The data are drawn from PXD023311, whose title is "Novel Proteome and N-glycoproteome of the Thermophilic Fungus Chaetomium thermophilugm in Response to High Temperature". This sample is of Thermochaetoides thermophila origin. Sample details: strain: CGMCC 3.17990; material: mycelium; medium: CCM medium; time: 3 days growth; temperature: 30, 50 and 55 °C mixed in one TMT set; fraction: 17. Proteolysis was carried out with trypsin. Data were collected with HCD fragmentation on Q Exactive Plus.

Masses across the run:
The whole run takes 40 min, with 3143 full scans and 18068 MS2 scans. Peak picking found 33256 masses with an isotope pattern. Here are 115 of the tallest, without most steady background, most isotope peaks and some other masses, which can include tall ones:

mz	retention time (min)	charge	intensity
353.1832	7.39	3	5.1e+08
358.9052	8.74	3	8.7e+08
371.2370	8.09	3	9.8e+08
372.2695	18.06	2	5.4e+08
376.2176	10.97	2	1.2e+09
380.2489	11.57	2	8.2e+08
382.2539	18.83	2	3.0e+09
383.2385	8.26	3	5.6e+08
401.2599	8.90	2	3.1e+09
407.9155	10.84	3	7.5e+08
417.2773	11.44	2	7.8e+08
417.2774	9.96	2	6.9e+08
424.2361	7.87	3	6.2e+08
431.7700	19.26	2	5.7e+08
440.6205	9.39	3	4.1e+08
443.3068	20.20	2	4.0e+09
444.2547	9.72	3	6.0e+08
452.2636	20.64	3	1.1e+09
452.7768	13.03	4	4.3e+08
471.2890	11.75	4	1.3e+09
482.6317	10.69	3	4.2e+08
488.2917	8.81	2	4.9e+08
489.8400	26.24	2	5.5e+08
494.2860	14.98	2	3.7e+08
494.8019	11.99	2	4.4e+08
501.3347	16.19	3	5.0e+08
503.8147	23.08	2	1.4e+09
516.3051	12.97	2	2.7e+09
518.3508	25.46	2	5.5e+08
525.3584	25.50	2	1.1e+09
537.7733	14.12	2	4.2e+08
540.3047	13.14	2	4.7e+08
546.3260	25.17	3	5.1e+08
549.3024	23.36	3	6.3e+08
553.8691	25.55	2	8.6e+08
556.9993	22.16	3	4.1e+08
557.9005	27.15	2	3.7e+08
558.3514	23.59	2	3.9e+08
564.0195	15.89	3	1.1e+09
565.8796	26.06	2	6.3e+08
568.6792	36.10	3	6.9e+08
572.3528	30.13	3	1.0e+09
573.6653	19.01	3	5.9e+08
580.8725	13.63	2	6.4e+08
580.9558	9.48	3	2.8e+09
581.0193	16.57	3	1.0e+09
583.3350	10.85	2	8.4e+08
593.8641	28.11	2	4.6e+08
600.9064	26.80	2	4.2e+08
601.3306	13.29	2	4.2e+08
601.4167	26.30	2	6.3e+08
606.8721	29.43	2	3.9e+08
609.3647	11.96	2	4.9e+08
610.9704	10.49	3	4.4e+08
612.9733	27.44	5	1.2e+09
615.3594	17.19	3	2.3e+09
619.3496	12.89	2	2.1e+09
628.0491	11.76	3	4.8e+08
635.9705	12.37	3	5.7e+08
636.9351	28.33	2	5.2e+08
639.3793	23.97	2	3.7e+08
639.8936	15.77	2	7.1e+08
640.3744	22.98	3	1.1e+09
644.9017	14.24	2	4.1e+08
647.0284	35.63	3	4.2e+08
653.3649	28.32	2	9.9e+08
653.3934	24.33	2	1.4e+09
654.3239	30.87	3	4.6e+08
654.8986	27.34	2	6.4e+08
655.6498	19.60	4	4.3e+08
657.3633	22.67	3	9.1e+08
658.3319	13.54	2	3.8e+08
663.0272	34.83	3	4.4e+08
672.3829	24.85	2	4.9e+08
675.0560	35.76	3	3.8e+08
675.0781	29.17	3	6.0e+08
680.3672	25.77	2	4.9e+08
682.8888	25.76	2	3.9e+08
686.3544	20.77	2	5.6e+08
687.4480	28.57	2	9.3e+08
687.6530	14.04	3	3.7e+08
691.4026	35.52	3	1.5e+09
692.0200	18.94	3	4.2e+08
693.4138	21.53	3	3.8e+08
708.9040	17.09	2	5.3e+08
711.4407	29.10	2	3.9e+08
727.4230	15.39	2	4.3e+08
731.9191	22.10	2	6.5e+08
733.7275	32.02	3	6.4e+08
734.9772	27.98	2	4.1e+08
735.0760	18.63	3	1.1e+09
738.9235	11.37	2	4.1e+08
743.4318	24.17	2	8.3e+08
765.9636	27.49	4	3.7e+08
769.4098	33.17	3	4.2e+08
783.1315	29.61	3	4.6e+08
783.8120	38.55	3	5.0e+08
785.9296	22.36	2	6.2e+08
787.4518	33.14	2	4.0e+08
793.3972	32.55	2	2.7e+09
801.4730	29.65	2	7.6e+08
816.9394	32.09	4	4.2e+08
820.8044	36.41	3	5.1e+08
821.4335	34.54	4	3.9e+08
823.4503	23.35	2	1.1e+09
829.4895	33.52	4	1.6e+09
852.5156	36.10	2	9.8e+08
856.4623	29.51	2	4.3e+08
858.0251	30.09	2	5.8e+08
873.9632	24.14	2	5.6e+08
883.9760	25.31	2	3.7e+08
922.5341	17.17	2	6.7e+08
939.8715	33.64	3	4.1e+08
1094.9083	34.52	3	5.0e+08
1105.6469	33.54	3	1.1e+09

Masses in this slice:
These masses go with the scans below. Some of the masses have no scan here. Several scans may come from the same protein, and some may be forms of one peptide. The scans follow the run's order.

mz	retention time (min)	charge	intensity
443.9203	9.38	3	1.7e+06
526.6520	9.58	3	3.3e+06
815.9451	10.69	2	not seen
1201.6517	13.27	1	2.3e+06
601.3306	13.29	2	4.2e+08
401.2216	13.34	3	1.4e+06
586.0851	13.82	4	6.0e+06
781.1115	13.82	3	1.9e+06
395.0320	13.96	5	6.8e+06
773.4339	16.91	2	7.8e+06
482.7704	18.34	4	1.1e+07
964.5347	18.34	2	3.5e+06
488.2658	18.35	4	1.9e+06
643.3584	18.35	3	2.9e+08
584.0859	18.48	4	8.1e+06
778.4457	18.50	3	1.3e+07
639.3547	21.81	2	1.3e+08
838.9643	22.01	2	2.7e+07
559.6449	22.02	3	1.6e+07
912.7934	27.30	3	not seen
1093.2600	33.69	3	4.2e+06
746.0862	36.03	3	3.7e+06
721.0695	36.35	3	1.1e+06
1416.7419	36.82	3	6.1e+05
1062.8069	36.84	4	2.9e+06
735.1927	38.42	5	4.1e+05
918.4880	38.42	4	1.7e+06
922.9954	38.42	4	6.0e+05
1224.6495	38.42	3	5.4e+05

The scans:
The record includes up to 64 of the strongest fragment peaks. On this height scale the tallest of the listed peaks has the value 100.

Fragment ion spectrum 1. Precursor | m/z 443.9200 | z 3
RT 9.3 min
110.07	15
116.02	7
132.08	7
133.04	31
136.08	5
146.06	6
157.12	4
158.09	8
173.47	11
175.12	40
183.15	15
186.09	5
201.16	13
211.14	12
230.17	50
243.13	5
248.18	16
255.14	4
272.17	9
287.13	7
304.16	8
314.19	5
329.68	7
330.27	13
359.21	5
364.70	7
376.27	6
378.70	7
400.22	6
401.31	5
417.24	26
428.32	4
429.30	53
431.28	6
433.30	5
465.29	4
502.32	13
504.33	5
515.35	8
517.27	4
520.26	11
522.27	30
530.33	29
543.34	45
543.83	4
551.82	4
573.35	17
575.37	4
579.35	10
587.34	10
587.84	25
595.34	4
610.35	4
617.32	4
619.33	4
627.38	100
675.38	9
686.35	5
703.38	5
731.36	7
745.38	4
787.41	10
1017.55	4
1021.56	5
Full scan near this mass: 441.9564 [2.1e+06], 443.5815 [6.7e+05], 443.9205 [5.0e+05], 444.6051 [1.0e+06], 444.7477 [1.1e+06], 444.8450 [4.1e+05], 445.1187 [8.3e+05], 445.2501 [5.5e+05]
Best hit: K[TMT6plex]ANC[Carbamidomethyl]PIIER
Assignment confidence: 85%
Could also be: [TMT6plex]-KANC[Carbamidomethyl]PIIER (prob. 10%)
Peak labels, assuming the first: imm(C(cam)) (133.04); y1-NH3 (158.09); y1 (175.12); internal-PI-CO (183.15); internal-AN (186.09); internal-PI (211.14); intact tag (230.17); internal-IE (243.13); b3^2+ (272.17); y2-NH3 (287.13); y2 (304.16); y5^2+ (314.19); a1 (330.27); y3-NH3 (400.22); a2 (401.31); y3 (417.24); b2 (429.30); a3 (515.35); y4 (530.33); b3 (543.34); y5-NH3 (610.35); y5 (627.38); a4 (675.38); b4-NH3 (686.35); b4 (703.38); y6 (787.41)

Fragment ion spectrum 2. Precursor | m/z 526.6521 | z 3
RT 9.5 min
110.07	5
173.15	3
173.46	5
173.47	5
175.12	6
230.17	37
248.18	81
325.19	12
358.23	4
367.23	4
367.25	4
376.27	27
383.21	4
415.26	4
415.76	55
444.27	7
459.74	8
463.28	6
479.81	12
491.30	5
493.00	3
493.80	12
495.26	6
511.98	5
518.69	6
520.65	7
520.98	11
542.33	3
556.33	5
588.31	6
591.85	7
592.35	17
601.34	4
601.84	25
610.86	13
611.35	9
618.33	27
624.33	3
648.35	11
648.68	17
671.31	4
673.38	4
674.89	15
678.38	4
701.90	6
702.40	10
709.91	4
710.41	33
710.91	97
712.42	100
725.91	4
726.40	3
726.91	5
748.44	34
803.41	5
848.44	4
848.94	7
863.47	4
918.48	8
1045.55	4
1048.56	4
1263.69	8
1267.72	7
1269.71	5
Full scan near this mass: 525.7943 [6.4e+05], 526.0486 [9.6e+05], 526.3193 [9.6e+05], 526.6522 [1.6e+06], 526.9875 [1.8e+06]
Best hit: [TMT6plex]-QK[TMT6plex]DGVTDK[TMT6plex]
Assignment confidence: 99%
Peak labels: intact tag (230.17); b1 (358.23); y1 (376.27); b3^2+ (415.76); b4^2+ (444.27); y2 (491.30); b5^2+ (493.80); parent-H2O^3+ (520.65); parent-NH3^3+ (520.98); y3 (592.35); b7^2+ (601.84); y7^2+ (610.86); y5 (748.44); y6 (863.47)

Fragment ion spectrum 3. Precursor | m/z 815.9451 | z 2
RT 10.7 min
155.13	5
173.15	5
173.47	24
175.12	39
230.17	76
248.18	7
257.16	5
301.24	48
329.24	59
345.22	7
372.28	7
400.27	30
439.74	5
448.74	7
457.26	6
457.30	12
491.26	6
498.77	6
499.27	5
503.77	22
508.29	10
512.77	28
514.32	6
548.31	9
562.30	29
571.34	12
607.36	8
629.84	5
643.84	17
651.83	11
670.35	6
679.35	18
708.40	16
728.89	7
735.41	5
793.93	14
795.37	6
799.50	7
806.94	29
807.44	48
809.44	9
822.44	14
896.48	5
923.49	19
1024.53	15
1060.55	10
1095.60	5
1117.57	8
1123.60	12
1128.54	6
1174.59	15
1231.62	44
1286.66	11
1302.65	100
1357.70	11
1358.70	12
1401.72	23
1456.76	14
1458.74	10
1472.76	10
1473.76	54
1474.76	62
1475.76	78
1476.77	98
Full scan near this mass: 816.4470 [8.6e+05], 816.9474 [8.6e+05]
Best hit: [TMT6plex]-VAGGGHTSQVYAVR
Assignment confidence: 99%
Peak labels: y1 (175.12); intact tag (230.17); y2-NH3 (257.16); a1 (301.24); b1 (329.24); y3 (345.22); a2 (372.28); b2 (400.27); b8-H2O^2+ (439.74); b8^2+ (448.74); b3 (457.30); y4-NH3 (491.26); b9-H2O^2+ (503.77); y4 (508.29); b9^2+ (512.77); b4 (514.32); b10^2+ (562.30); b5 (571.34); y5 (607.36); b11^2+ (643.84); y13^2+ (651.83); b12-H2O^2+ (670.35); b12^2+ (679.35); b6 (708.40); b13^2+ (728.89); y6 (735.41); parent-H2O^2+ (806.94); parent-NH3^2+ (807.44); b7 (809.44); y7 (822.44); b8 (896.48); y8 (923.49); b9 (1024.53); y9 (1060.55); a10 (1095.60); y10 (1117.57); b10 (1123.60); y11 (1174.59); y12 (1231.62); b11 (1286.66); y13 (1302.65); b12 (1357.70); b12 isotope (1358.70)

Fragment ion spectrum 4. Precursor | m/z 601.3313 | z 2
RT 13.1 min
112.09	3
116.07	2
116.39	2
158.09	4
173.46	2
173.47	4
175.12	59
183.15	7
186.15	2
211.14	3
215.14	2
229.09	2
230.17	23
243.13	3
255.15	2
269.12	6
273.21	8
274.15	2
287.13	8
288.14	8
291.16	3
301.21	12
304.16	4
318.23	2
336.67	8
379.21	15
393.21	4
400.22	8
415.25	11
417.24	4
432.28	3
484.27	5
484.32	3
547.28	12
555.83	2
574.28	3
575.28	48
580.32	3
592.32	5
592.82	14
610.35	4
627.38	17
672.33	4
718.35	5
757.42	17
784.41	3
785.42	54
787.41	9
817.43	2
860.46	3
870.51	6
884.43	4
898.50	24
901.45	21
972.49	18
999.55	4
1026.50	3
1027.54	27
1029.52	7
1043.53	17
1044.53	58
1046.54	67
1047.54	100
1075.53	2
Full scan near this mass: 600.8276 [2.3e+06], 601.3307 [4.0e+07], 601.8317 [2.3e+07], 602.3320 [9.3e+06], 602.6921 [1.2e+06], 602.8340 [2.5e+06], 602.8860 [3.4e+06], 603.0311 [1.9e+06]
Against scan 1, this peptide measures about 128.09 Da lighter. The peaks in common include scan 1's y1, y2, y3, y5 and y6. Shifted by that mass: scan 1's b2 to 301.21 (b1 here), b3 to 415.25 (b2 here), b4 to 575.28 (b3 here).
Best hit: [TMT6plex]-ANC[Carbamidomethyl]PIIER
Assignment confidence: 99%
Peak labels: imm(R-NH3) (112.09); y1-NH3 (158.09); y1 (175.12); internal-PI-CO (183.15); internal-PI (211.14); internal-IE-CO (215.14); intact tag (230.17); internal-IE (243.13); a1 (273.21); y2-NH3 (287.13); b1 (301.21); y2 (304.16); y3-NH3 (400.22); b2 (415.25); y3 (417.24); a3 (547.28); b3 (575.28); parent-H2O^2+ (592.32); parent-NH3^2+ (592.82); y5-NH3 (610.35); y5 (627.38); b4 (672.33); a5 (757.42); b5 (785.42); y6 (787.41); a6 (870.51); y7-NH3 (884.43); b6 (898.50); y7 (901.45); a7 (999.55); b7 (1027.54)

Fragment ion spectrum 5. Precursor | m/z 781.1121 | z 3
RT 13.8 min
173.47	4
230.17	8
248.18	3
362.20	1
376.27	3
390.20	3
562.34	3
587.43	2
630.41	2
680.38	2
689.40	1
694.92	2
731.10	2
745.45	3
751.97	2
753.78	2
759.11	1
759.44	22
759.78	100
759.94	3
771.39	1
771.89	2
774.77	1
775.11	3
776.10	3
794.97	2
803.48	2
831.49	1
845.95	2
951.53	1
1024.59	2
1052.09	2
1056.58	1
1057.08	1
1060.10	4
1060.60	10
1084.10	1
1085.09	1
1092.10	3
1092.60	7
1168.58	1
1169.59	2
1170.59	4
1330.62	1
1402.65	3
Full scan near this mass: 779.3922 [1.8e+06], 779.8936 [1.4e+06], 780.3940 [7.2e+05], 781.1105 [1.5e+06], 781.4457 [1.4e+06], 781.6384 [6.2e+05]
Best hit: [TMT6plex]-K[TMT6plex]WK[TMT6plex]EEEATM[Oxidation]EK[TMT6plex]
Assignment confidence: 99%
Peak labels: intact tag (230.17); y1 (376.27); b1 (587.43); b4^2+ (630.41); y4-CH4SO (689.40); b5^2+ (694.92); b6^2+ (759.44); parent-CH4SO^3+ (759.78); parent-H2O^3+ (775.11); b7^2+ (794.97)

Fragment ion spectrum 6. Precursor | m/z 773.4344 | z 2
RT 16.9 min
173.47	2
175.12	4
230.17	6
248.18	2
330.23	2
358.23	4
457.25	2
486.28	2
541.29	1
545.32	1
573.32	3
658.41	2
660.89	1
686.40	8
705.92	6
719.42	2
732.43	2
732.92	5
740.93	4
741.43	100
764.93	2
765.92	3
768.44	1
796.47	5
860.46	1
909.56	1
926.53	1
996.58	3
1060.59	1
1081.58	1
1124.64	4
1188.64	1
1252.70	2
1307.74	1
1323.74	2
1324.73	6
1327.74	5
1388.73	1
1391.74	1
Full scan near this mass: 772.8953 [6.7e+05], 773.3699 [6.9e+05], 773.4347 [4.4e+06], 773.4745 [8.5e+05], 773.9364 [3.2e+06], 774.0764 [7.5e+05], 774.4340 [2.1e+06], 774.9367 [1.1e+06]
Best hit: [TMT6plex]-QQSLPM[Oxidation]NTIIR
Assignment confidence: 90%
Peak labels: y1 (175.12); intact tag (230.17); a1 (330.23); b1 (358.23); b2 (486.28); a3 (545.32); b3 (573.32); a4 (658.41); b4 (686.40); parent-CH4SO^2+ (741.43); y7-CH4SO (796.47); y7 (860.46); y9-CH4SO (996.58); y9 (1060.59); b8-CH4SO (1081.58); y10-CH4SO (1124.64); y10 (1188.64)

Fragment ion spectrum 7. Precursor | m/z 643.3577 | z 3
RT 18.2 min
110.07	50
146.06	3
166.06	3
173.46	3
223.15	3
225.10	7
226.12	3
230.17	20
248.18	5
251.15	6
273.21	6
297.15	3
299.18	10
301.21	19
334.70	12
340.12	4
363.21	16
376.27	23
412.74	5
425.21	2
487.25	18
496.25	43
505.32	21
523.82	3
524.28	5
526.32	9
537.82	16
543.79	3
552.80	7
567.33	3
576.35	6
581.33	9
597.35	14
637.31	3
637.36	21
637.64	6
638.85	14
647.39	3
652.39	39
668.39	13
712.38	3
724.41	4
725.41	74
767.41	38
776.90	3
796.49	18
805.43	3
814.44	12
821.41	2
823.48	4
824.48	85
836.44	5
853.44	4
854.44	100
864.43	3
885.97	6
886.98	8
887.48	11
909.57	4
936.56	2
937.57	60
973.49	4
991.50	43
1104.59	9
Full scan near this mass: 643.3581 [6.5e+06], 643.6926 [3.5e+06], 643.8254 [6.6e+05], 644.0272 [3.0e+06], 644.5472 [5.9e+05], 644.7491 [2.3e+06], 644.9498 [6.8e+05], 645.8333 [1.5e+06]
Best hit: [TMT6plex]-APQAAGVIHSDFEK[TMT6plex]
Assignment confidence: 99%
Peak labels: imm(H) (110.07); internal-IH-CO (223.15); internal-HS (225.10); internal-PQ (226.12); intact tag (230.17); internal-IH (251.15); a1 (273.21); internal-PQA (297.15); b1 (301.21); internal-HSD (340.12); y1 (376.27); internal-PQAAG (425.21); y6-H2O^2+ (487.25); y6^2+ (496.25); y2 (505.32); internal-PQAAGV (524.28); b3 (526.32); b9^2+ (537.82); y7-H2O^2+ (543.79); y7^2+ (552.80); b10^2+ (581.33); b4 (597.35); parent-H2O^3+ (637.36); b11^2+ (638.85); y3 (652.39); b5 (668.39); b12^2+ (712.38); b6 (725.41); y4 (767.41); b13^2+ (776.90); a7 (796.49); y13-H2O^2+ (805.43); y13^2+ (814.44); b7 (824.48); y5-H2O (836.44); y5 (854.44); a8 (909.57); b8 (937.57); y6-H2O (973.49); y6 (991.50); y7 (1104.59)

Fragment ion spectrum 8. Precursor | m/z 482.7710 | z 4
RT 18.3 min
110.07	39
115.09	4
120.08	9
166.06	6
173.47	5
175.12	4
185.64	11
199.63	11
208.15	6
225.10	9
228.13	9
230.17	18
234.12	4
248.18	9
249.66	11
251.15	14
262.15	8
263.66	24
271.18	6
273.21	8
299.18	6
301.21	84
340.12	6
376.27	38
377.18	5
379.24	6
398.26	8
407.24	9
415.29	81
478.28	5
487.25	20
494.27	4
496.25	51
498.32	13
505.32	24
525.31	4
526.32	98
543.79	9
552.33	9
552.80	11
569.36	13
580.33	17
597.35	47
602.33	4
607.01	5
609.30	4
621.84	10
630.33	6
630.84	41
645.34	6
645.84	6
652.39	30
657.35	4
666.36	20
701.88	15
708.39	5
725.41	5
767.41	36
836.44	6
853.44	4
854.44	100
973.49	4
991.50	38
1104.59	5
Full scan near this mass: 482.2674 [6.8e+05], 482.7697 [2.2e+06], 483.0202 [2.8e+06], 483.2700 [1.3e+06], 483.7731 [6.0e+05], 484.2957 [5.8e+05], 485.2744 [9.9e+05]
The same neutral mass as scan 7, in a different charge state and at about the same time. Recurring here: that scan's y2, y3, y4, y5, y6, y6^2+, y7 and y7^2+.
Best hit: [TMT6plex]-APQAAGVIHSDFEK[TMT6plex]
Assignment confidence: 99%
Peak labels: imm(H) (110.07); imm(F) (120.08); internal-HS (225.10); internal-AGV (228.13); intact tag (230.17); internal-IH (251.15); a1 (273.21); b1 (301.21); internal-HSD (340.12); y1 (376.27); b2 (398.26); internal-GVIH (407.24); y6-H2O^2+ (487.25); y6^2+ (496.25); a3 (498.32); y2 (505.32); b3 (526.32); y7-H2O^2+ (543.79); y7^2+ (552.80); a4 (569.36); b4-NH3 (580.33); b4 (597.35); y8^2+ (602.33); y9-H2O^2+ (621.84); b11-NH3^2+ (630.33); y9^2+ (630.84); y3 (652.39); y10-H2O^2+ (657.35); y10^2+ (666.36); y11^2+ (701.88); b6-NH3 (708.39); b6 (725.41); y4 (767.41); y5-H2O (836.44); y5 (854.44); y6-H2O (973.49); y6 (991.50); y7 (1104.59)

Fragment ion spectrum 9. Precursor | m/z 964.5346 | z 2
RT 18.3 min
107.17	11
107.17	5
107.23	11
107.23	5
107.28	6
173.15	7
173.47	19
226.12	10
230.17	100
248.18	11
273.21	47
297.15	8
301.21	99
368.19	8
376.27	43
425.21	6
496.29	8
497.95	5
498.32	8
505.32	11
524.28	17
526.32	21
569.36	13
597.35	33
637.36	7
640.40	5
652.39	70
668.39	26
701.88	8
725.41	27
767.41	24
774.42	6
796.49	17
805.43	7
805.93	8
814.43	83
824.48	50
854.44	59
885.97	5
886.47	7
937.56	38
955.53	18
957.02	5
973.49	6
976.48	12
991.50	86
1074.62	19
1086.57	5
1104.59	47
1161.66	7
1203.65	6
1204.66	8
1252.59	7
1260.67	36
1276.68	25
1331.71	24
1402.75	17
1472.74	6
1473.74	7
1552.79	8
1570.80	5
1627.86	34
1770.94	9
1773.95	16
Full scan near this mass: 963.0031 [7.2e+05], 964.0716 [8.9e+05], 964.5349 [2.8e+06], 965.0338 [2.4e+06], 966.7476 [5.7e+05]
Same neutral mass as scan 8, at another charge and at about the same time. The peaks in common include that scan's y1, y2, y3, y4, y5, y6, y7 and y11^2+.
Best hit: [TMT6plex]-APQAAGVIHSDFEK[TMT6plex]
Assignment confidence: 99%
Peak labels: internal-PQ (226.12); intact tag (230.17); a1 (273.21); internal-PQA (297.15); b1 (301.21); internal-PQAA (368.19); y1 (376.27); internal-PQAAG (425.21); a3 (498.32); y2 (505.32); internal-PQAAGV (524.28); b3 (526.32); a4 (569.36); b4 (597.35); a5 (640.40); y3 (652.39); b5 (668.39); y11^2+ (701.88); b6 (725.41); y4 (767.41); a7 (796.49); y13-H2O^2+ (805.43); y13-H2O^2+ isotope (805.93); y13^2+ (814.43); b7 (824.48); y5 (854.44); b8 (937.56); parent-H2O^2+ (955.53); y6-H2O (973.49); y6 (991.50); b9 (1074.62); y7-H2O (1086.57); y7 (1104.59); b10 (1161.66); y8 (1203.65); y8 isotope (1204.66); y9 (1260.67); b11 (1276.68); y10 (1331.71); y11 (1402.75); b13 (1552.79); y13 (1627.86)

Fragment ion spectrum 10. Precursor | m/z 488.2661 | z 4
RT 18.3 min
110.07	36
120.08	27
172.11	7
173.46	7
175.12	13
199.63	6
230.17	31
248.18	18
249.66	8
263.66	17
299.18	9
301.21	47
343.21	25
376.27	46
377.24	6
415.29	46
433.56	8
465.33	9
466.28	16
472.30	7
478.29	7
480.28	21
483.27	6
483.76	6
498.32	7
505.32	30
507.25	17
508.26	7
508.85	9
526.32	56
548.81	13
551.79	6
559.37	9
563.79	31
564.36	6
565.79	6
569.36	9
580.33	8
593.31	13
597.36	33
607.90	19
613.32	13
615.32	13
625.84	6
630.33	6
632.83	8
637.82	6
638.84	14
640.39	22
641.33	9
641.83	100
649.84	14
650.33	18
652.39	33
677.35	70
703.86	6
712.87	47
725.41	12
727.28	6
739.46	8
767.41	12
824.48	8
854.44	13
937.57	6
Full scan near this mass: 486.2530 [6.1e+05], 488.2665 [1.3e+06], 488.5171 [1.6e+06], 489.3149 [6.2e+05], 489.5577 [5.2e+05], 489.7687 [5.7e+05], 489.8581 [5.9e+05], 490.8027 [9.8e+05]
Best hit: unidentified

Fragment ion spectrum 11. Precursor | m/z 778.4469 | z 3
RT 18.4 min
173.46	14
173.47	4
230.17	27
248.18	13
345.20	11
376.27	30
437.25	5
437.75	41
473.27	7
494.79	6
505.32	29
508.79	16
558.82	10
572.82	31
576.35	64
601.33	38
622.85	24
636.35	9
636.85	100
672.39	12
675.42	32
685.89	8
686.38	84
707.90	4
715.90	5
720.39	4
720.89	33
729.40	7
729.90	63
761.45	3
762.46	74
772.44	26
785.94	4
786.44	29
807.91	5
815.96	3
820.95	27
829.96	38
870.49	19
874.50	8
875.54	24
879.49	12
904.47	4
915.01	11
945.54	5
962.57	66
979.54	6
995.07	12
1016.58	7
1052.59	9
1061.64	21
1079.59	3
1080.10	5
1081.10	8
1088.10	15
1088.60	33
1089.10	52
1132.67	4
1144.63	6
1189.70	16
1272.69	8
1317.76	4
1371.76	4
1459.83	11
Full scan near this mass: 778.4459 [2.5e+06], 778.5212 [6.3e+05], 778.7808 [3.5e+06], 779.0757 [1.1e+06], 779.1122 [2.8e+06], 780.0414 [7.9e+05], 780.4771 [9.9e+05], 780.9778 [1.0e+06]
Best hit: [TMT6plex]-DGK[TMT6plex]DAAQGAVSLSVAEK[TMT6plex]
Assignment confidence: 99%
Peak labels: intact tag (230.17); b1 (345.20); y1 (376.27); b4^2+ (437.75); b5^2+ (473.27); y2 (505.32); b6^2+ (508.79); b7^2+ (572.82); y3 (576.35); b8^2+ (601.33); b9^2+ (636.85); y4 (675.42); b10^2+ (686.38); b11-H2O^2+ (720.89); b11^2+ (729.90); y5 (762.46); parent-H2O^3+ (772.44); b12^2+ (786.44); b13-H2O^2+ (820.95); b13^2+ (829.96); b14-H2O^2+ (870.49); b4 (874.50); y6 (875.54); b14^2+ (879.49); b15^2+ (915.01); b5 (945.54); y7 (962.57); b16^2+ (979.54); y16^2+ (995.07); b6 (1016.58); y8 (1061.64); y9 (1132.67); b7 (1144.63); y10 (1189.70); b9 (1272.69); y11 (1317.76); b10 (1371.76); y13 (1459.83)

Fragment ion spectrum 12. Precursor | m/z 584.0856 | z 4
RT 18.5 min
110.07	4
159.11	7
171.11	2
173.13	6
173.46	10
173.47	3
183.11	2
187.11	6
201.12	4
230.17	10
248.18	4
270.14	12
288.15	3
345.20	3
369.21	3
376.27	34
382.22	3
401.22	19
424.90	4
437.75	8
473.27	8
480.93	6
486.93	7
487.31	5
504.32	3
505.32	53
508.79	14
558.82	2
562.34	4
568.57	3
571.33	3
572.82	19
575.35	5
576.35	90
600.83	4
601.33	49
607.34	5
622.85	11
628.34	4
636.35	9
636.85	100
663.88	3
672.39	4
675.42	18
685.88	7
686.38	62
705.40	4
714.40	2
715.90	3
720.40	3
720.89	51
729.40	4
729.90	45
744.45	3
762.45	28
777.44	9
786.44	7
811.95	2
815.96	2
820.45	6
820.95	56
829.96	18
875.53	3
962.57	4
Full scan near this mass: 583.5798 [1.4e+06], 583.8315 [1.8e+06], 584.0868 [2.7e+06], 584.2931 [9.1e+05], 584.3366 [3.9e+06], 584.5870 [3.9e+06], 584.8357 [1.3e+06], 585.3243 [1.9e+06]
The same neutral mass as scan 11, in a different charge state and at about the same time. The peaks in common include scan 11's b13^2+, y1, y2, y3, y4, y5, y6 and y7.
Best hit: [TMT6plex]-DGK[TMT6plex]DAAQGAVSLSVAEK[TMT6plex]
Assignment confidence: 99%
Peak labels: internal-VS-CO (159.11); internal-AV (171.11); internal-SL-CO (173.13); internal-SL-H2O (183.11); internal-VS (187.11); internal-SL (201.12); intact tag (230.17); internal-SLS-H2O (270.14); internal-SLS (288.15); b1 (345.20); y1 (376.27); b4^2+ (437.75); b5^2+ (473.27); y2-H2O (487.31); y2 (505.32); b6^2+ (508.79); b7^2+ (572.82); y3 (576.35); b8^2+ (601.33); b9-NH3^2+ (628.34); b9^2+ (636.85); y4 (675.42); b10^2+ (686.38); b11-H2O^2+ (720.89); b11^2+ (729.90); y5-H2O (744.45); y5 (762.45); b12-H2O^2+ (777.44); b12^2+ (786.44); b13-H2O^2+ (820.95); b13^2+ (829.96); y6 (875.53); y7 (962.57)

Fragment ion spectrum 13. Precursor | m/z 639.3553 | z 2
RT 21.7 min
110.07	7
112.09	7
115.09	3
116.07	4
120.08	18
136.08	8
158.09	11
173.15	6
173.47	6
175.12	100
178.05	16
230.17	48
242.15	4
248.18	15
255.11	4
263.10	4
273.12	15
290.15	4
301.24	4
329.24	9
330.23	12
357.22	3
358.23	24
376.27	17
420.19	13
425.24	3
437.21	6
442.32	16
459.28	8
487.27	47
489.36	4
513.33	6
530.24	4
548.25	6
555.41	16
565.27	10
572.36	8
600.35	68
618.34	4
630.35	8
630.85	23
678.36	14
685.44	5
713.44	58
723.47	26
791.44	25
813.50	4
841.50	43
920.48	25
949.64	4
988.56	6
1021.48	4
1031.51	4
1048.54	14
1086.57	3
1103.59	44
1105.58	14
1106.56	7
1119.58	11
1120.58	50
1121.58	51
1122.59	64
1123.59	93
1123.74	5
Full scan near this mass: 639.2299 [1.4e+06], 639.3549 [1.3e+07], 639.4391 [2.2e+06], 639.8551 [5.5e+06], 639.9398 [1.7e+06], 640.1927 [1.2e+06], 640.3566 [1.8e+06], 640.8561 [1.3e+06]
Best hit: [TMT6plex]-QELIQFDR
Assignment confidence: 99%
Peak labels: imm(R-NH3) (112.09); imm(F) (120.08); y1-NH3 (158.09); y1 (175.12); intact tag (230.17); internal-IQ (242.15); internal-FD (263.10); y2-NH3 (273.12); y2 (290.15); a1 (330.23); b1 (358.23); y3-NH3 (420.19); y3 (437.21); a2 (459.28); b2 (487.27); y4-NH3 (548.25); y4 (565.27); a3 (572.36); b3 (600.35); parent-H2O^2+ (630.35); parent-NH3^2+ (630.85); y5 (678.36); a4 (685.44); b4 (713.44); y6 (791.44); a5 (813.50); b5 (841.50); y7 (920.48); b6 (988.56); b7-NH3 (1086.57); b7 (1103.59)

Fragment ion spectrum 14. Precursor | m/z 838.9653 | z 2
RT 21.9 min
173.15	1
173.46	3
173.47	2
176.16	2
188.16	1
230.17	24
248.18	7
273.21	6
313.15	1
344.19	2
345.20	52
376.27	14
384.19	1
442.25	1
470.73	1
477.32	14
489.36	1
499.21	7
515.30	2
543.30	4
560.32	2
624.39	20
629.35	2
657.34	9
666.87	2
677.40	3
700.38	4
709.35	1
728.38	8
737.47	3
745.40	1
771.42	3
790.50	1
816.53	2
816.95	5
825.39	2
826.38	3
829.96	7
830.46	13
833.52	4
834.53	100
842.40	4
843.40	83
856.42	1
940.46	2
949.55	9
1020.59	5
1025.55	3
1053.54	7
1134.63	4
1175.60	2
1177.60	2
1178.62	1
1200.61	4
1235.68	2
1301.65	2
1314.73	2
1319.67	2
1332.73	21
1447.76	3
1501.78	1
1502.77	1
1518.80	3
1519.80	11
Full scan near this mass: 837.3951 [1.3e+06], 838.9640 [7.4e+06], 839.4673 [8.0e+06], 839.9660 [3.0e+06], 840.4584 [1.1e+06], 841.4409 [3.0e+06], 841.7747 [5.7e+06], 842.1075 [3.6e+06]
Best hit: [TMT6plex]-DPTNADPIFTK[TMT6plex]
Assignment confidence: 99%
Peak labels: intact tag (230.17); internal-PTN (313.15); b1 (345.20); y1 (376.27); internal-PTNA (384.19); b2 (442.25); y2 (477.32); internal-PTNAD (499.21); a3 (515.30); b3 (543.30); y3 (624.39); a4 (629.35); b4 (657.34); y10^2+ (666.87); a5 (700.38); b5 (728.38); y4 (737.47); b6-H2O (825.39); b6-NH3 (826.38); parent-H2O^2+ (829.96); parent-NH3^2+ (830.46); y5 (834.53); b6 (843.40); b7 (940.46); y6 (949.55); y7 (1020.59); a8 (1025.55); b8 (1053.54); y8 (1134.63); b9 (1200.61); y9 (1235.68); b10 (1301.65); y10-H2O (1314.73); y10 (1332.73)

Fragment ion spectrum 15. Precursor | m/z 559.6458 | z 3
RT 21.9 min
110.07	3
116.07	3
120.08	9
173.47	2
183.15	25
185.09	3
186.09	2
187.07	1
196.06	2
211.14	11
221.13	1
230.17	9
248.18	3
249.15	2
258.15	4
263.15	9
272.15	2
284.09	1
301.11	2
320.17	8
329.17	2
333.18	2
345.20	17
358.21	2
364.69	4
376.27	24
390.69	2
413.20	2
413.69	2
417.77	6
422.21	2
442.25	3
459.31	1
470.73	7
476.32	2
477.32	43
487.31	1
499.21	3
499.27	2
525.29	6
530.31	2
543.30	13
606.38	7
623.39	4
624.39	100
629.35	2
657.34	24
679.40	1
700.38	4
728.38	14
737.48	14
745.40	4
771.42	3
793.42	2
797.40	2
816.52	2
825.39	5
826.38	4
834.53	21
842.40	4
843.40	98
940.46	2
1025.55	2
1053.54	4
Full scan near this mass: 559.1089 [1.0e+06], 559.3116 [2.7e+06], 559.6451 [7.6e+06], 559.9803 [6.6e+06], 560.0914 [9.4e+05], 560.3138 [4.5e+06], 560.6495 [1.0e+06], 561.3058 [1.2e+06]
The same neutral mass as scan 14, at another charge and at about the same time. The peaks in common include scan 14's b6, b7, b8, y1, y2, y3, y4 and y5.
Best hit: [TMT6plex]-DPTNADPIFTK[TMT6plex]
Assignment confidence: 99%
Peak labels: imm(F) (120.08); internal-PI-CO (183.15); internal-NA (186.09); internal-AD (187.07); internal-PI (211.14); intact tag (230.17); internal-NAD (301.11); b1 (345.20); internal-PIF (358.21); y1 (376.27); y5^2+ (417.77); b2 (442.25); y2-H2O (459.31); y2 (477.32); internal-PTNAD (499.21); b3-H2O (525.29); b3 (543.30); y3-H2O (606.38); y3 (624.39); a4 (629.35); b4 (657.34); a5 (700.38); b5 (728.38); y4 (737.48); y5-H2O (816.52); b6-H2O (825.39); b6-NH3 (826.38); y5 (834.53); b6 (843.40); b7 (940.46); a8 (1025.55); b8 (1053.54)

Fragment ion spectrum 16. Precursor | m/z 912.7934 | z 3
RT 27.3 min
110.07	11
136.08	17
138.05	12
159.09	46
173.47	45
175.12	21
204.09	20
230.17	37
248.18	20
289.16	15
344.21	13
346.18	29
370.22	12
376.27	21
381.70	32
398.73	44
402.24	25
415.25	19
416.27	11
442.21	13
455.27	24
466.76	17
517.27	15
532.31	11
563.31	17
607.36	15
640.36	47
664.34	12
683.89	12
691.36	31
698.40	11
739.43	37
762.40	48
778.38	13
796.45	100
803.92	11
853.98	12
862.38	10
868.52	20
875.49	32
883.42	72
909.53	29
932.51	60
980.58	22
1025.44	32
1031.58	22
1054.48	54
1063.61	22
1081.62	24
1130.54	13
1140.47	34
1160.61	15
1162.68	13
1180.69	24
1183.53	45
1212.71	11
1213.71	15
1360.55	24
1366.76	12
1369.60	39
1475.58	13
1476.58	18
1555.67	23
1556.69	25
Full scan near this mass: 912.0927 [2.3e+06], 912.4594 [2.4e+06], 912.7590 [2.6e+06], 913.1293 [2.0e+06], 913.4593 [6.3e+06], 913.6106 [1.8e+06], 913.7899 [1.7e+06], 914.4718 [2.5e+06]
Best hit: [TMT6plex]-NAPQVGIATVWWEGNPC[Carbamidomethyl]NSHLR as its M+1 isotope
Assignment confidence: 99%
Peak labels: imm(H) (110.07); imm(W) (159.09); y1 (175.12); intact tag (230.17); b1 (344.21); b2 (415.25); y7^2+ (442.21); b4 (640.36); b5 (739.43); b6 (796.45); y7 (883.42); b7 (909.53); b8 (980.58); y9 (1054.48); b9-H2O (1063.61); b9 (1081.62); b10-H2O (1162.68); b10 (1180.69); y10 (1183.53); b11 (1366.76); y11 (1369.60); y12 (1555.67); y12 isotope (1556.69)

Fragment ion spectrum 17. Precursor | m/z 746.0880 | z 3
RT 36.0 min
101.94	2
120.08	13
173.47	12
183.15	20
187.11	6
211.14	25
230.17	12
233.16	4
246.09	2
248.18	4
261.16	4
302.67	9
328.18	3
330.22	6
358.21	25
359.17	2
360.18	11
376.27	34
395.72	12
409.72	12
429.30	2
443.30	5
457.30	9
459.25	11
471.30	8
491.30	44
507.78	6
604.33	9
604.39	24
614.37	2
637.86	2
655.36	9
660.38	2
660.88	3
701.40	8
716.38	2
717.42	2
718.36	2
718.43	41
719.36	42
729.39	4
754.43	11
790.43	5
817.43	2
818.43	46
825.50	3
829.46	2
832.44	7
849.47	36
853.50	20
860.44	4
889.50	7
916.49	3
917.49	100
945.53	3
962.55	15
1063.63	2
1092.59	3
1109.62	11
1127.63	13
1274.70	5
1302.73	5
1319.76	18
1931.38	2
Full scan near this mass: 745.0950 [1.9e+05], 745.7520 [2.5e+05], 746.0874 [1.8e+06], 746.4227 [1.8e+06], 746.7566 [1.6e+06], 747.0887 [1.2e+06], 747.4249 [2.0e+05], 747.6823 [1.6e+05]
Best hit: [TMT6plex]-AGVM[Oxidation]DVVPLFLMNLDK[TMT6plex]
Assignment confidence: 99%
Peak labels: imm(F) (120.08); internal-PL-CO (183.15); internal-PL (211.14); intact tag (230.17); internal-LF-CO (233.16); internal-MN (246.09); internal-LF (261.16); internal-PLF (358.21); internal-LMN (359.17); y1 (376.27); a3 (429.30); b3 (457.30); internal-PLFL (471.30); y2 (491.30); b4 (604.33); y3 (604.39); b5-CH4SO (655.36); y9^2+ (660.38); y9^2+ isotope (660.88); y4-NH3 (701.40); internal-PLFLMN (716.38); y4 (718.43); b5 (719.36); b6-CH4SO (754.43); a6 (790.43); b6 (818.43); y5-NH3 (832.44); y5 (849.47); b7-CH4SO (853.50); a7 (889.50); b7 (917.49); y6-NH3 (945.53); y6 (962.55); b9-CH4SO (1063.63); y7-NH3 (1092.59); y7 (1109.62); b9 (1127.63); b10 (1274.70); y9-NH3 (1302.73); y9 (1319.76)

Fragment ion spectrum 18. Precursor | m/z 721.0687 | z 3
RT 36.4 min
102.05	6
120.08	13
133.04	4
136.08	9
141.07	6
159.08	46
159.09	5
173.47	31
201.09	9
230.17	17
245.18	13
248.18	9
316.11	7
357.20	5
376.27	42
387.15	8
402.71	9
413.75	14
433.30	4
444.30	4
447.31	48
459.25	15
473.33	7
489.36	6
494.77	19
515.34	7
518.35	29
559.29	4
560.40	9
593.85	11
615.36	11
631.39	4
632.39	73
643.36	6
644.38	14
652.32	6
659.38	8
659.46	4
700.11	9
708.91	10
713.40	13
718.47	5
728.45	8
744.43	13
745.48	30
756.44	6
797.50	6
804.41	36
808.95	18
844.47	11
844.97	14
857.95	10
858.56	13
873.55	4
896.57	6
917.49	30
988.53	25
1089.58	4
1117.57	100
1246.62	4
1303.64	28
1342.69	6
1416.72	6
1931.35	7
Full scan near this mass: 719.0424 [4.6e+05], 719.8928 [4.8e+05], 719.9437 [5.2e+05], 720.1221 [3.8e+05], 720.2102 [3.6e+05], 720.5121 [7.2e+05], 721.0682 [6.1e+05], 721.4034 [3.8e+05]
Best hit: [TMT6plex]-TIAEC[Carbamidomethyl]LAEE[Carbamidomethyl]LINAAK[TMT6plex]
Assignment confidence: 90%
Peak labels: imm(E) (102.05); imm(C(cam)) (133.04); internal-AE (201.09); intact tag (230.17); internal-EE[Carbamidomethyl] (316.11); y1 (376.27); internal-AEE[Carbamidomethyl] (387.15); b2 (444.30); y2 (447.31); b3 (515.34); y3 (518.35); y4-NH3 (615.36); y4 (632.39); b4 (644.38); y5-NH3 (728.45); y5 (745.48); b5 (804.41); y6 (858.56); b6 (917.49); b7 (988.53); a8 (1089.58); b8 (1117.57); b9 (1303.64); b10 (1416.72)

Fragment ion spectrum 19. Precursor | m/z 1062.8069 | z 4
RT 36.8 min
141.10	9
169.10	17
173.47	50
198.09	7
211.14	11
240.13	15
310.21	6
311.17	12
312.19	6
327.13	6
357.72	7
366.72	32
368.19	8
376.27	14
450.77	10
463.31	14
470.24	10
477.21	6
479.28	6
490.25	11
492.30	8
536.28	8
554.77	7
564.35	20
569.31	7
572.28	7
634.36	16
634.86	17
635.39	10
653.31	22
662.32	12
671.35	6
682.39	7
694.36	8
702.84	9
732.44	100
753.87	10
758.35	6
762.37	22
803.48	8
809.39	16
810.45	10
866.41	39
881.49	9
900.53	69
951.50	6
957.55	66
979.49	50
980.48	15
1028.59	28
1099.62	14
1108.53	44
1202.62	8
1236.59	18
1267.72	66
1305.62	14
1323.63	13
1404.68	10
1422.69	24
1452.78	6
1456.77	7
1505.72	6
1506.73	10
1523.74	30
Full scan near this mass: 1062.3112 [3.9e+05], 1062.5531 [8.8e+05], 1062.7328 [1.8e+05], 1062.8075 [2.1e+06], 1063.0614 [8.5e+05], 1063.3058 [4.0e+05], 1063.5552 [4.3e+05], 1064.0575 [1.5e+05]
Best hit: [TMT6plex]-VYSDDGLEQSVTPLVC[Carbamidomethyl]VLQAVYQNAPAAAGPAPATSK[TMT6plex] as its M+2 isotope
Assignment confidence: 95%
Peak labels: internal-AP-CO (141.10); internal-AP (169.10); internal-PL (211.14); internal-APA (240.13); internal-PLV (310.21); internal-APAA (311.17); internal-TPL (312.19); y5-H2O^2+ (357.72); y5^2+ (366.72); internal-PAAAG (368.19); y1 (376.27); y7^2+ (450.77); y2 (463.31); internal-PLVC[Carbamidomethyl] (470.24); internal-YQNA (477.21); y8^2+ (479.28); b2 (492.30); y3 (564.35); internal-PLVC[Carbamidomethyl]V (569.31); y12^2+ (634.36); y12^2+ isotope (634.86); y4 (635.39); internal-PLVC[Carbamidomethyl]VL (682.39); b4 (694.36); y5 (732.44); y6 (803.48); b5 (809.39); b6 (866.41); y7 (900.53); a7 (951.50); y8 (957.55); b7 (979.49); y9 (1028.59); y10 (1099.62); b8 (1108.53); b9 (1236.59); y12 (1267.72); b10-H2O (1305.62); b10 (1323.63); b11-H2O (1404.68); b11 (1422.69); b12-H2O (1505.72); b12-H2O isotope (1506.73); b12 (1523.74)

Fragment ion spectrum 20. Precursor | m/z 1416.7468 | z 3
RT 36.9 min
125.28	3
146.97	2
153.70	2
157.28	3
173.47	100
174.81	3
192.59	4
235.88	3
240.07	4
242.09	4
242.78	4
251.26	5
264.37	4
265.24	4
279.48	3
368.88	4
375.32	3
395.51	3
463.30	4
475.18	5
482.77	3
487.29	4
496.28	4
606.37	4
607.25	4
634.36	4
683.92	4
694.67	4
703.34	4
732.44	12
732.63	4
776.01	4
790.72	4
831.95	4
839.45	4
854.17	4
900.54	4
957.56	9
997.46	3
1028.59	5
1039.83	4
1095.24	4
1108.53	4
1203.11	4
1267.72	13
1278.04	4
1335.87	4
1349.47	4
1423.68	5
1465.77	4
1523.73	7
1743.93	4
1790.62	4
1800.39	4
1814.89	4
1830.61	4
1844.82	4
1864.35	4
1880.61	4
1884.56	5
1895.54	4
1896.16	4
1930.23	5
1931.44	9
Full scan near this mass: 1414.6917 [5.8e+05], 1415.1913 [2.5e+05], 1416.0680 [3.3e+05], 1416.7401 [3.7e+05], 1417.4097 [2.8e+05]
Best hit: [TMT6plex]-VYSDDGLEQSVTPLVC[Carbamidomethyl]VLQAVYQNAPAAAGPAPATSK[TMT6plex] as its M+2 isotope
Assignment confidence: 80%
Could also be: [TMT6plex]-VYSDDGLEQ[Deamidated]SVTPLVC[Carbamidomethyl]VLQAVYQNAPAAAGPAPATSK[TMT6plex] as its M+1 isotope (prob. 5%)
Peak labels, assuming the first: y2 (463.30); y12^2+ (634.36); y5 (732.44); y7 (900.54); y8 (957.56); y9 (1028.59); b8 (1108.53); y12 (1267.72); b12 (1523.73); y16 (1743.93)

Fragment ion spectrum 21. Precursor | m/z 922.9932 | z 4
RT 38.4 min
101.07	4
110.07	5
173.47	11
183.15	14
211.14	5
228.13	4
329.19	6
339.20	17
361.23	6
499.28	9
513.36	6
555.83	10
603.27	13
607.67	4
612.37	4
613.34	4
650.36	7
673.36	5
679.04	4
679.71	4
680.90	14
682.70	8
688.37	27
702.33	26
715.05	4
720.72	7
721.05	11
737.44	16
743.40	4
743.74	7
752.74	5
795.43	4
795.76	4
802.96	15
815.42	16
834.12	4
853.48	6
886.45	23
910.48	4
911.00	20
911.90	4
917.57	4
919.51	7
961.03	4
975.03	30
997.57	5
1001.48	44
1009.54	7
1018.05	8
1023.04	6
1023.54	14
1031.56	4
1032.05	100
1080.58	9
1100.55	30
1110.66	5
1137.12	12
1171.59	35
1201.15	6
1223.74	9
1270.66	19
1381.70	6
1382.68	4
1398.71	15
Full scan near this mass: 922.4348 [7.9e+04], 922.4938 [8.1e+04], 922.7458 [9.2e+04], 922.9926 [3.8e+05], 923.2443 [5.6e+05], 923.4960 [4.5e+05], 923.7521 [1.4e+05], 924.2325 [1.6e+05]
Best hit: [TMT6plex]-IVAHAFEIIHLMTDQNP[Oxidation]IQVAVDAIVNC[Carbamidomethyl]GPR as its M+2 isotope
Assignment confidence: 99%
Peak labels: imm(Q) (101.07); imm(H) (110.07); internal-QV (228.13); y3 (329.19); b5^2+ (361.23); b7^2+ (499.28); b3 (513.36); b8^2+ (555.83); y5 (603.27); b14^3+ (607.67); b9^2+ (612.37); b15^3+ (650.36); b10^2+ (680.90); b16^3+ (688.37); y6 (702.33); b11^2+ (737.44); b12^2+ (802.96); y7 (815.42); b13^2+ (853.48); y8 (886.45); b14^2+ (911.00); b15^2+ (975.03); b7 (997.57); y9 (1001.48); b16-H2O^2+ (1023.04); b16-NH3^2+ (1023.54); b16^2+ (1032.05); y10 (1100.55); b8 (1110.66); y11 (1171.59); b9 (1223.74); y12 (1270.66); y13 (1398.71)

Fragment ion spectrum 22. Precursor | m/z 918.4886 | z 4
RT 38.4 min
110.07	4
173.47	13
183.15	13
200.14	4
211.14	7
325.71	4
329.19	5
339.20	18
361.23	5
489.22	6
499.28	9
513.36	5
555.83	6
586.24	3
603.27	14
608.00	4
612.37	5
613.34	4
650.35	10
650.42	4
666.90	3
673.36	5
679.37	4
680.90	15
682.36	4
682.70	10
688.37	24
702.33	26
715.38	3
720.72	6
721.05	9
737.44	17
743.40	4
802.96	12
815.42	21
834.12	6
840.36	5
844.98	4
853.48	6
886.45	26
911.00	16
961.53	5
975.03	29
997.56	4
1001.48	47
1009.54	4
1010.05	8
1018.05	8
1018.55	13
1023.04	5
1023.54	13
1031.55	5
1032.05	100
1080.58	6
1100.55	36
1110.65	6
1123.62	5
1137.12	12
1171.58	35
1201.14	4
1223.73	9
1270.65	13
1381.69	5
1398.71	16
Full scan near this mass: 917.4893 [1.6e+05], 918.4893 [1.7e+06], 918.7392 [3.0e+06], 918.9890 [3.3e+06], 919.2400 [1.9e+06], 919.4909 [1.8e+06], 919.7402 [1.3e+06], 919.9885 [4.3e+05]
Best hit: [TMT6plex]-IVAHAFEIIHLMTDQNPIQVAVDAIVNC[Carbamidomethyl]GPR
Assignment confidence: 99%
Peak labels: imm(H) (110.07); internal-PI-CO (183.15); internal-PI (211.14); b4^2+ (325.71); y3 (329.19); internal-PIQ (339.20); b5^2+ (361.23); y4 (489.22); b7^2+ (499.28); b3 (513.36); b8^2+ (555.83); y5-NH3 (586.24); y5 (603.27); b9^2+ (612.37); b15^3+ (650.35); b4 (650.42); b10^2+ (680.90); b16^3+ (688.37); y6 (702.33); b17^3+ (720.72); b17^3+ isotope (721.05); b11^2+ (737.44); b12^2+ (802.96); y7 (815.42); b20^3+ (834.12); b13^2+ (853.48); y8 (886.45); b14^2+ (911.00); b15^2+ (975.03); b7 (997.56); y9 (1001.48); b16-H2O^2+ (1023.04); b16-NH3^2+ (1023.54); b16^2+ (1032.05); b17^2+ (1080.58); y10 (1100.55); b8 (1110.65); b18^2+ (1137.12); y11 (1171.58); b19^2+ (1201.14); b9 (1223.73); y12 (1270.65); y13-NH3 (1381.69); y13 (1398.71)

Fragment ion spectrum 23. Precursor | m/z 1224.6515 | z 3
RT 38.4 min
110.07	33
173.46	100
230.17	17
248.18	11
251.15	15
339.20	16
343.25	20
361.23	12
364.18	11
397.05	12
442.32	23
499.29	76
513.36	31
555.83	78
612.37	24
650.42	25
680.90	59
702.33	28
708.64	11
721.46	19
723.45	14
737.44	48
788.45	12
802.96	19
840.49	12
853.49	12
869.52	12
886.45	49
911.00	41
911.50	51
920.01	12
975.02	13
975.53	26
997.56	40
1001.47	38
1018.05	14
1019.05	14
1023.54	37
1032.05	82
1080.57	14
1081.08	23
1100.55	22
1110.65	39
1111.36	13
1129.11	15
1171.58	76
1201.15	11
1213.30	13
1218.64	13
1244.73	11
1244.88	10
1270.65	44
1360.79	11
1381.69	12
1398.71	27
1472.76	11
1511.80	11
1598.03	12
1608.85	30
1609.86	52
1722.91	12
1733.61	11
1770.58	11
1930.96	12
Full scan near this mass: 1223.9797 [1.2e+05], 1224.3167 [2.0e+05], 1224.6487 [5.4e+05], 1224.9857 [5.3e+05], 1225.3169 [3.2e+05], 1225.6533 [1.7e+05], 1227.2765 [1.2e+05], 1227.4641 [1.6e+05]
Best hit: [TMT6plex]-IVAHAFEIIHLMTDQNPIQVAVDAIVNC[Carbamidomethyl]GPR as its M+1 isotope
Assignment confidence: 99%
Peak labels: imm(H) (110.07); intact tag (230.17); internal-IH (251.15); internal-PIQ (339.20); b1 (343.25); b5^2+ (361.23); b2 (442.32); b7^2+ (499.29); b3 (513.36); b8^2+ (555.83); b9^2+ (612.37); b4 (650.42); b10^2+ (680.90); y6 (702.33); b5 (721.46); b11^2+ (737.44); b12^2+ (802.96); b13^2+ (853.49); y8 (886.45); b14^2+ (911.00); b14^2+ isotope (911.50); b15^2+ (975.02); b15^2+ isotope (975.53); b7 (997.56); y9 (1001.47); b16-NH3^2+ (1023.54); b16^2+ (1032.05); b17^2+ (1080.57); b17^2+ isotope (1081.08); y10 (1100.55); b8 (1110.65); y11 (1171.58); b19^2+ (1201.15); parent-NH3^3+ (1218.64); y12 (1270.65); b10 (1360.79); y13-NH3 (1381.69); y13 (1398.71); y14 (1511.80); y15 (1608.85); y15 isotope (1609.86)

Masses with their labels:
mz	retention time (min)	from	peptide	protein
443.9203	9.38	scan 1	K[TMT6plex]ANC[Carbamidomethyl]PIIER (site uncertain)	40S ribosomal protein s5-like protein (G0S1Z0)
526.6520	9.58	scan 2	[TMT6plex]-QK[TMT6plex]DGVTDK[TMT6plex]	Prohibitin-like protein (G0SAB8)
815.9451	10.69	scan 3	[TMT6plex]-VAGGGHTSQVYAVR	40S ribosomal protein S16-like protein (G0SBR7)
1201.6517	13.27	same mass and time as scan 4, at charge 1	[TMT6plex]-ANC[Carbamidomethyl]PIIER	40S ribosomal protein s5-like protein (G0S1Z0)
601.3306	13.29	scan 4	[TMT6plex]-ANC[Carbamidomethyl]PIIER	40S ribosomal protein s5-like protein (G0S1Z0)
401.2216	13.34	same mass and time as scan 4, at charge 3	[TMT6plex]-ANC[Carbamidomethyl]PIIER	40S ribosomal protein s5-like protein (G0S1Z0)
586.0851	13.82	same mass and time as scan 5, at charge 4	[TMT6plex]-K[TMT6plex]WK[TMT6plex]EEEATM[Oxidation]EK[TMT6plex]	Obg-like ATPase 1 (G0SDX2)
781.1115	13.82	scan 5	[TMT6plex]-K[TMT6plex]WK[TMT6plex]EEEATM[Oxidation]EK[TMT6plex]	Obg-like ATPase 1 (G0SDX2)
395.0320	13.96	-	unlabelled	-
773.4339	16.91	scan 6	[TMT6plex]-QQSLPM[Oxidation]NTIIR	Prohibitin-like protein (G0SAB8)
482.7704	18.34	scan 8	[TMT6plex]-APQAAGVIHSDFEK[TMT6plex]	Obg-like ATPase 1 (G0SDX2)
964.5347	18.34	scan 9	[TMT6plex]-APQAAGVIHSDFEK[TMT6plex]	Obg-like ATPase 1 (G0SDX2)
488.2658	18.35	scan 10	unlabelled	-
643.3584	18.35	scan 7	[TMT6plex]-APQAAGVIHSDFEK[TMT6plex]	Obg-like ATPase 1 (G0SDX2)
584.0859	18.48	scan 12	[TMT6plex]-DGK[TMT6plex]DAAQGAVSLSVAEK[TMT6plex]	Prohibitin-like protein (G0SAB8)
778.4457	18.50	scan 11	[TMT6plex]-DGK[TMT6plex]DAAQGAVSLSVAEK[TMT6plex]	Prohibitin-like protein (G0SAB8)
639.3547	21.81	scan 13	[TMT6plex]-QELIQFDR	40S ribosomal protein S16-like protein (G0SBR7)
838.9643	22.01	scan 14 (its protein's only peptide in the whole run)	[TMT6plex]-DPTNADPIFTK[TMT6plex]	Guanine nucleotide exchange factor synembryn-like protein (G0SCZ0) (rests on one peptide)
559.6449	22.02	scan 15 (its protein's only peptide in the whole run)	[TMT6plex]-DPTNADPIFTK[TMT6plex]	Guanine nucleotide exchange factor synembryn-like protein (G0SCZ0) (rests on one peptide)
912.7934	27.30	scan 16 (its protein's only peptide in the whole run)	[TMT6plex]-NAPQVGIATVWWEGNPC[Carbamidomethyl]NSHLR as its M+1 isotope	dihydroxy-acid dehydratase (G0SFX4) (rests on one peptide)
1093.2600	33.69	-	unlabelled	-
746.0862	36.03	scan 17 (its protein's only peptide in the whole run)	[TMT6plex]-AGVM[Oxidation]DVVPLFLMNLDK[TMT6plex]	Hemerythrin-like domain-containing protein (G0SC01) (rests on one peptide)
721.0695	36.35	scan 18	[TMT6plex]-TIAEC[Carbamidomethyl]LAEE[Carbamidomethyl]LINAAK[TMT6plex]	40S ribosomal protein s5-like protein (G0S1Z0)
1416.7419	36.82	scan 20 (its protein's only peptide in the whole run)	[TMT6plex]-VYSDDGLEQSVTPLVC[Carbamidomethyl]VLQAVYQNAPAAAGPAPATSK[TMT6plex] as its M+2 isotope (uncertain)	Guanine nucleotide exchange factor synembryn-like protein (G0SCZ0) (rests on one peptide)
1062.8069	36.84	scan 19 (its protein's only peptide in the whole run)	[TMT6plex]-VYSDDGLEQSVTPLVC[Carbamidomethyl]VLQAVYQNAPAAAGPAPATSK[TMT6plex] as its M+2 isotope	Guanine nucleotide exchange factor synembryn-like protein (G0SCZ0) (rests on one peptide)
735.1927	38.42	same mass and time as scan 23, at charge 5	[TMT6plex]-IVAHAFEIIHLMTDQNPIQVAVDAIVNC[Carbamidomethyl]GPR as its M+1 isotope	40S ribosomal protein s5-like protein (G0S1Z0)
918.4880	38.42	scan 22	[TMT6plex]-IVAHAFEIIHLMTDQNPIQVAVDAIVNC[Carbamidomethyl]GPR	40S ribosomal protein s5-like protein (G0S1Z0)
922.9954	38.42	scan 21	[TMT6plex]-IVAHAFEIIHLMTDQNP[Oxidation]IQVAVDAIVNC[Carbamidomethyl]GPR as its M+2 isotope	40S ribosomal protein s5-like protein (G0S1Z0)
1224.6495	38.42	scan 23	[TMT6plex]-IVAHAFEIIHLMTDQNPIQVAVDAIVNC[Carbamidomethyl]GPR as its M+1 isotope	40S ribosomal protein s5-like protein (G0S1Z0)

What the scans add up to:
- Scans 1, 4, 18, 21, 22 and 23: 4 peptides of 40S ribosomal protein s5-like protein (CTHT_0015350, G0S1Z0, Chaetomium thermophilum). These scans cover residues 71-79, 100-130 and 176-190 of its 212 residues.
- Scans 2, 6, 11 and 12: 3 peptides of Prohibitin-like protein (CTHT_0041710, G0SAB8, Chaetomium thermophilum). These scans cover residues 81-91, 319-335 and 408-415 of its 421 residues.
- Scans 3 and 13: 2 peptides of 40S ribosomal protein S16-like protein (CTHT_0054540, G0SBR7, Chaetomium thermophilum). These scans cover residues 69-82 and 107-114 of its 143 residues.
- Scans 5, 7, 8 and 9: 2 peptides of Obg-like ATPase 1 (CTHT_0053310, G0SDX2, Chaetomium thermophilum). These scans cover residues 319-329 and 466-479 of its 594 residues.
- Scans 14, 15, 19 and 20: 2 peptides of Guanine nucleotide exchange factor synembryn-like protein (CTHT_0058870, G0SCZ0, Chaetomium thermophilum). These scans cover residues 21-31 and 247-283 of its 463 residues.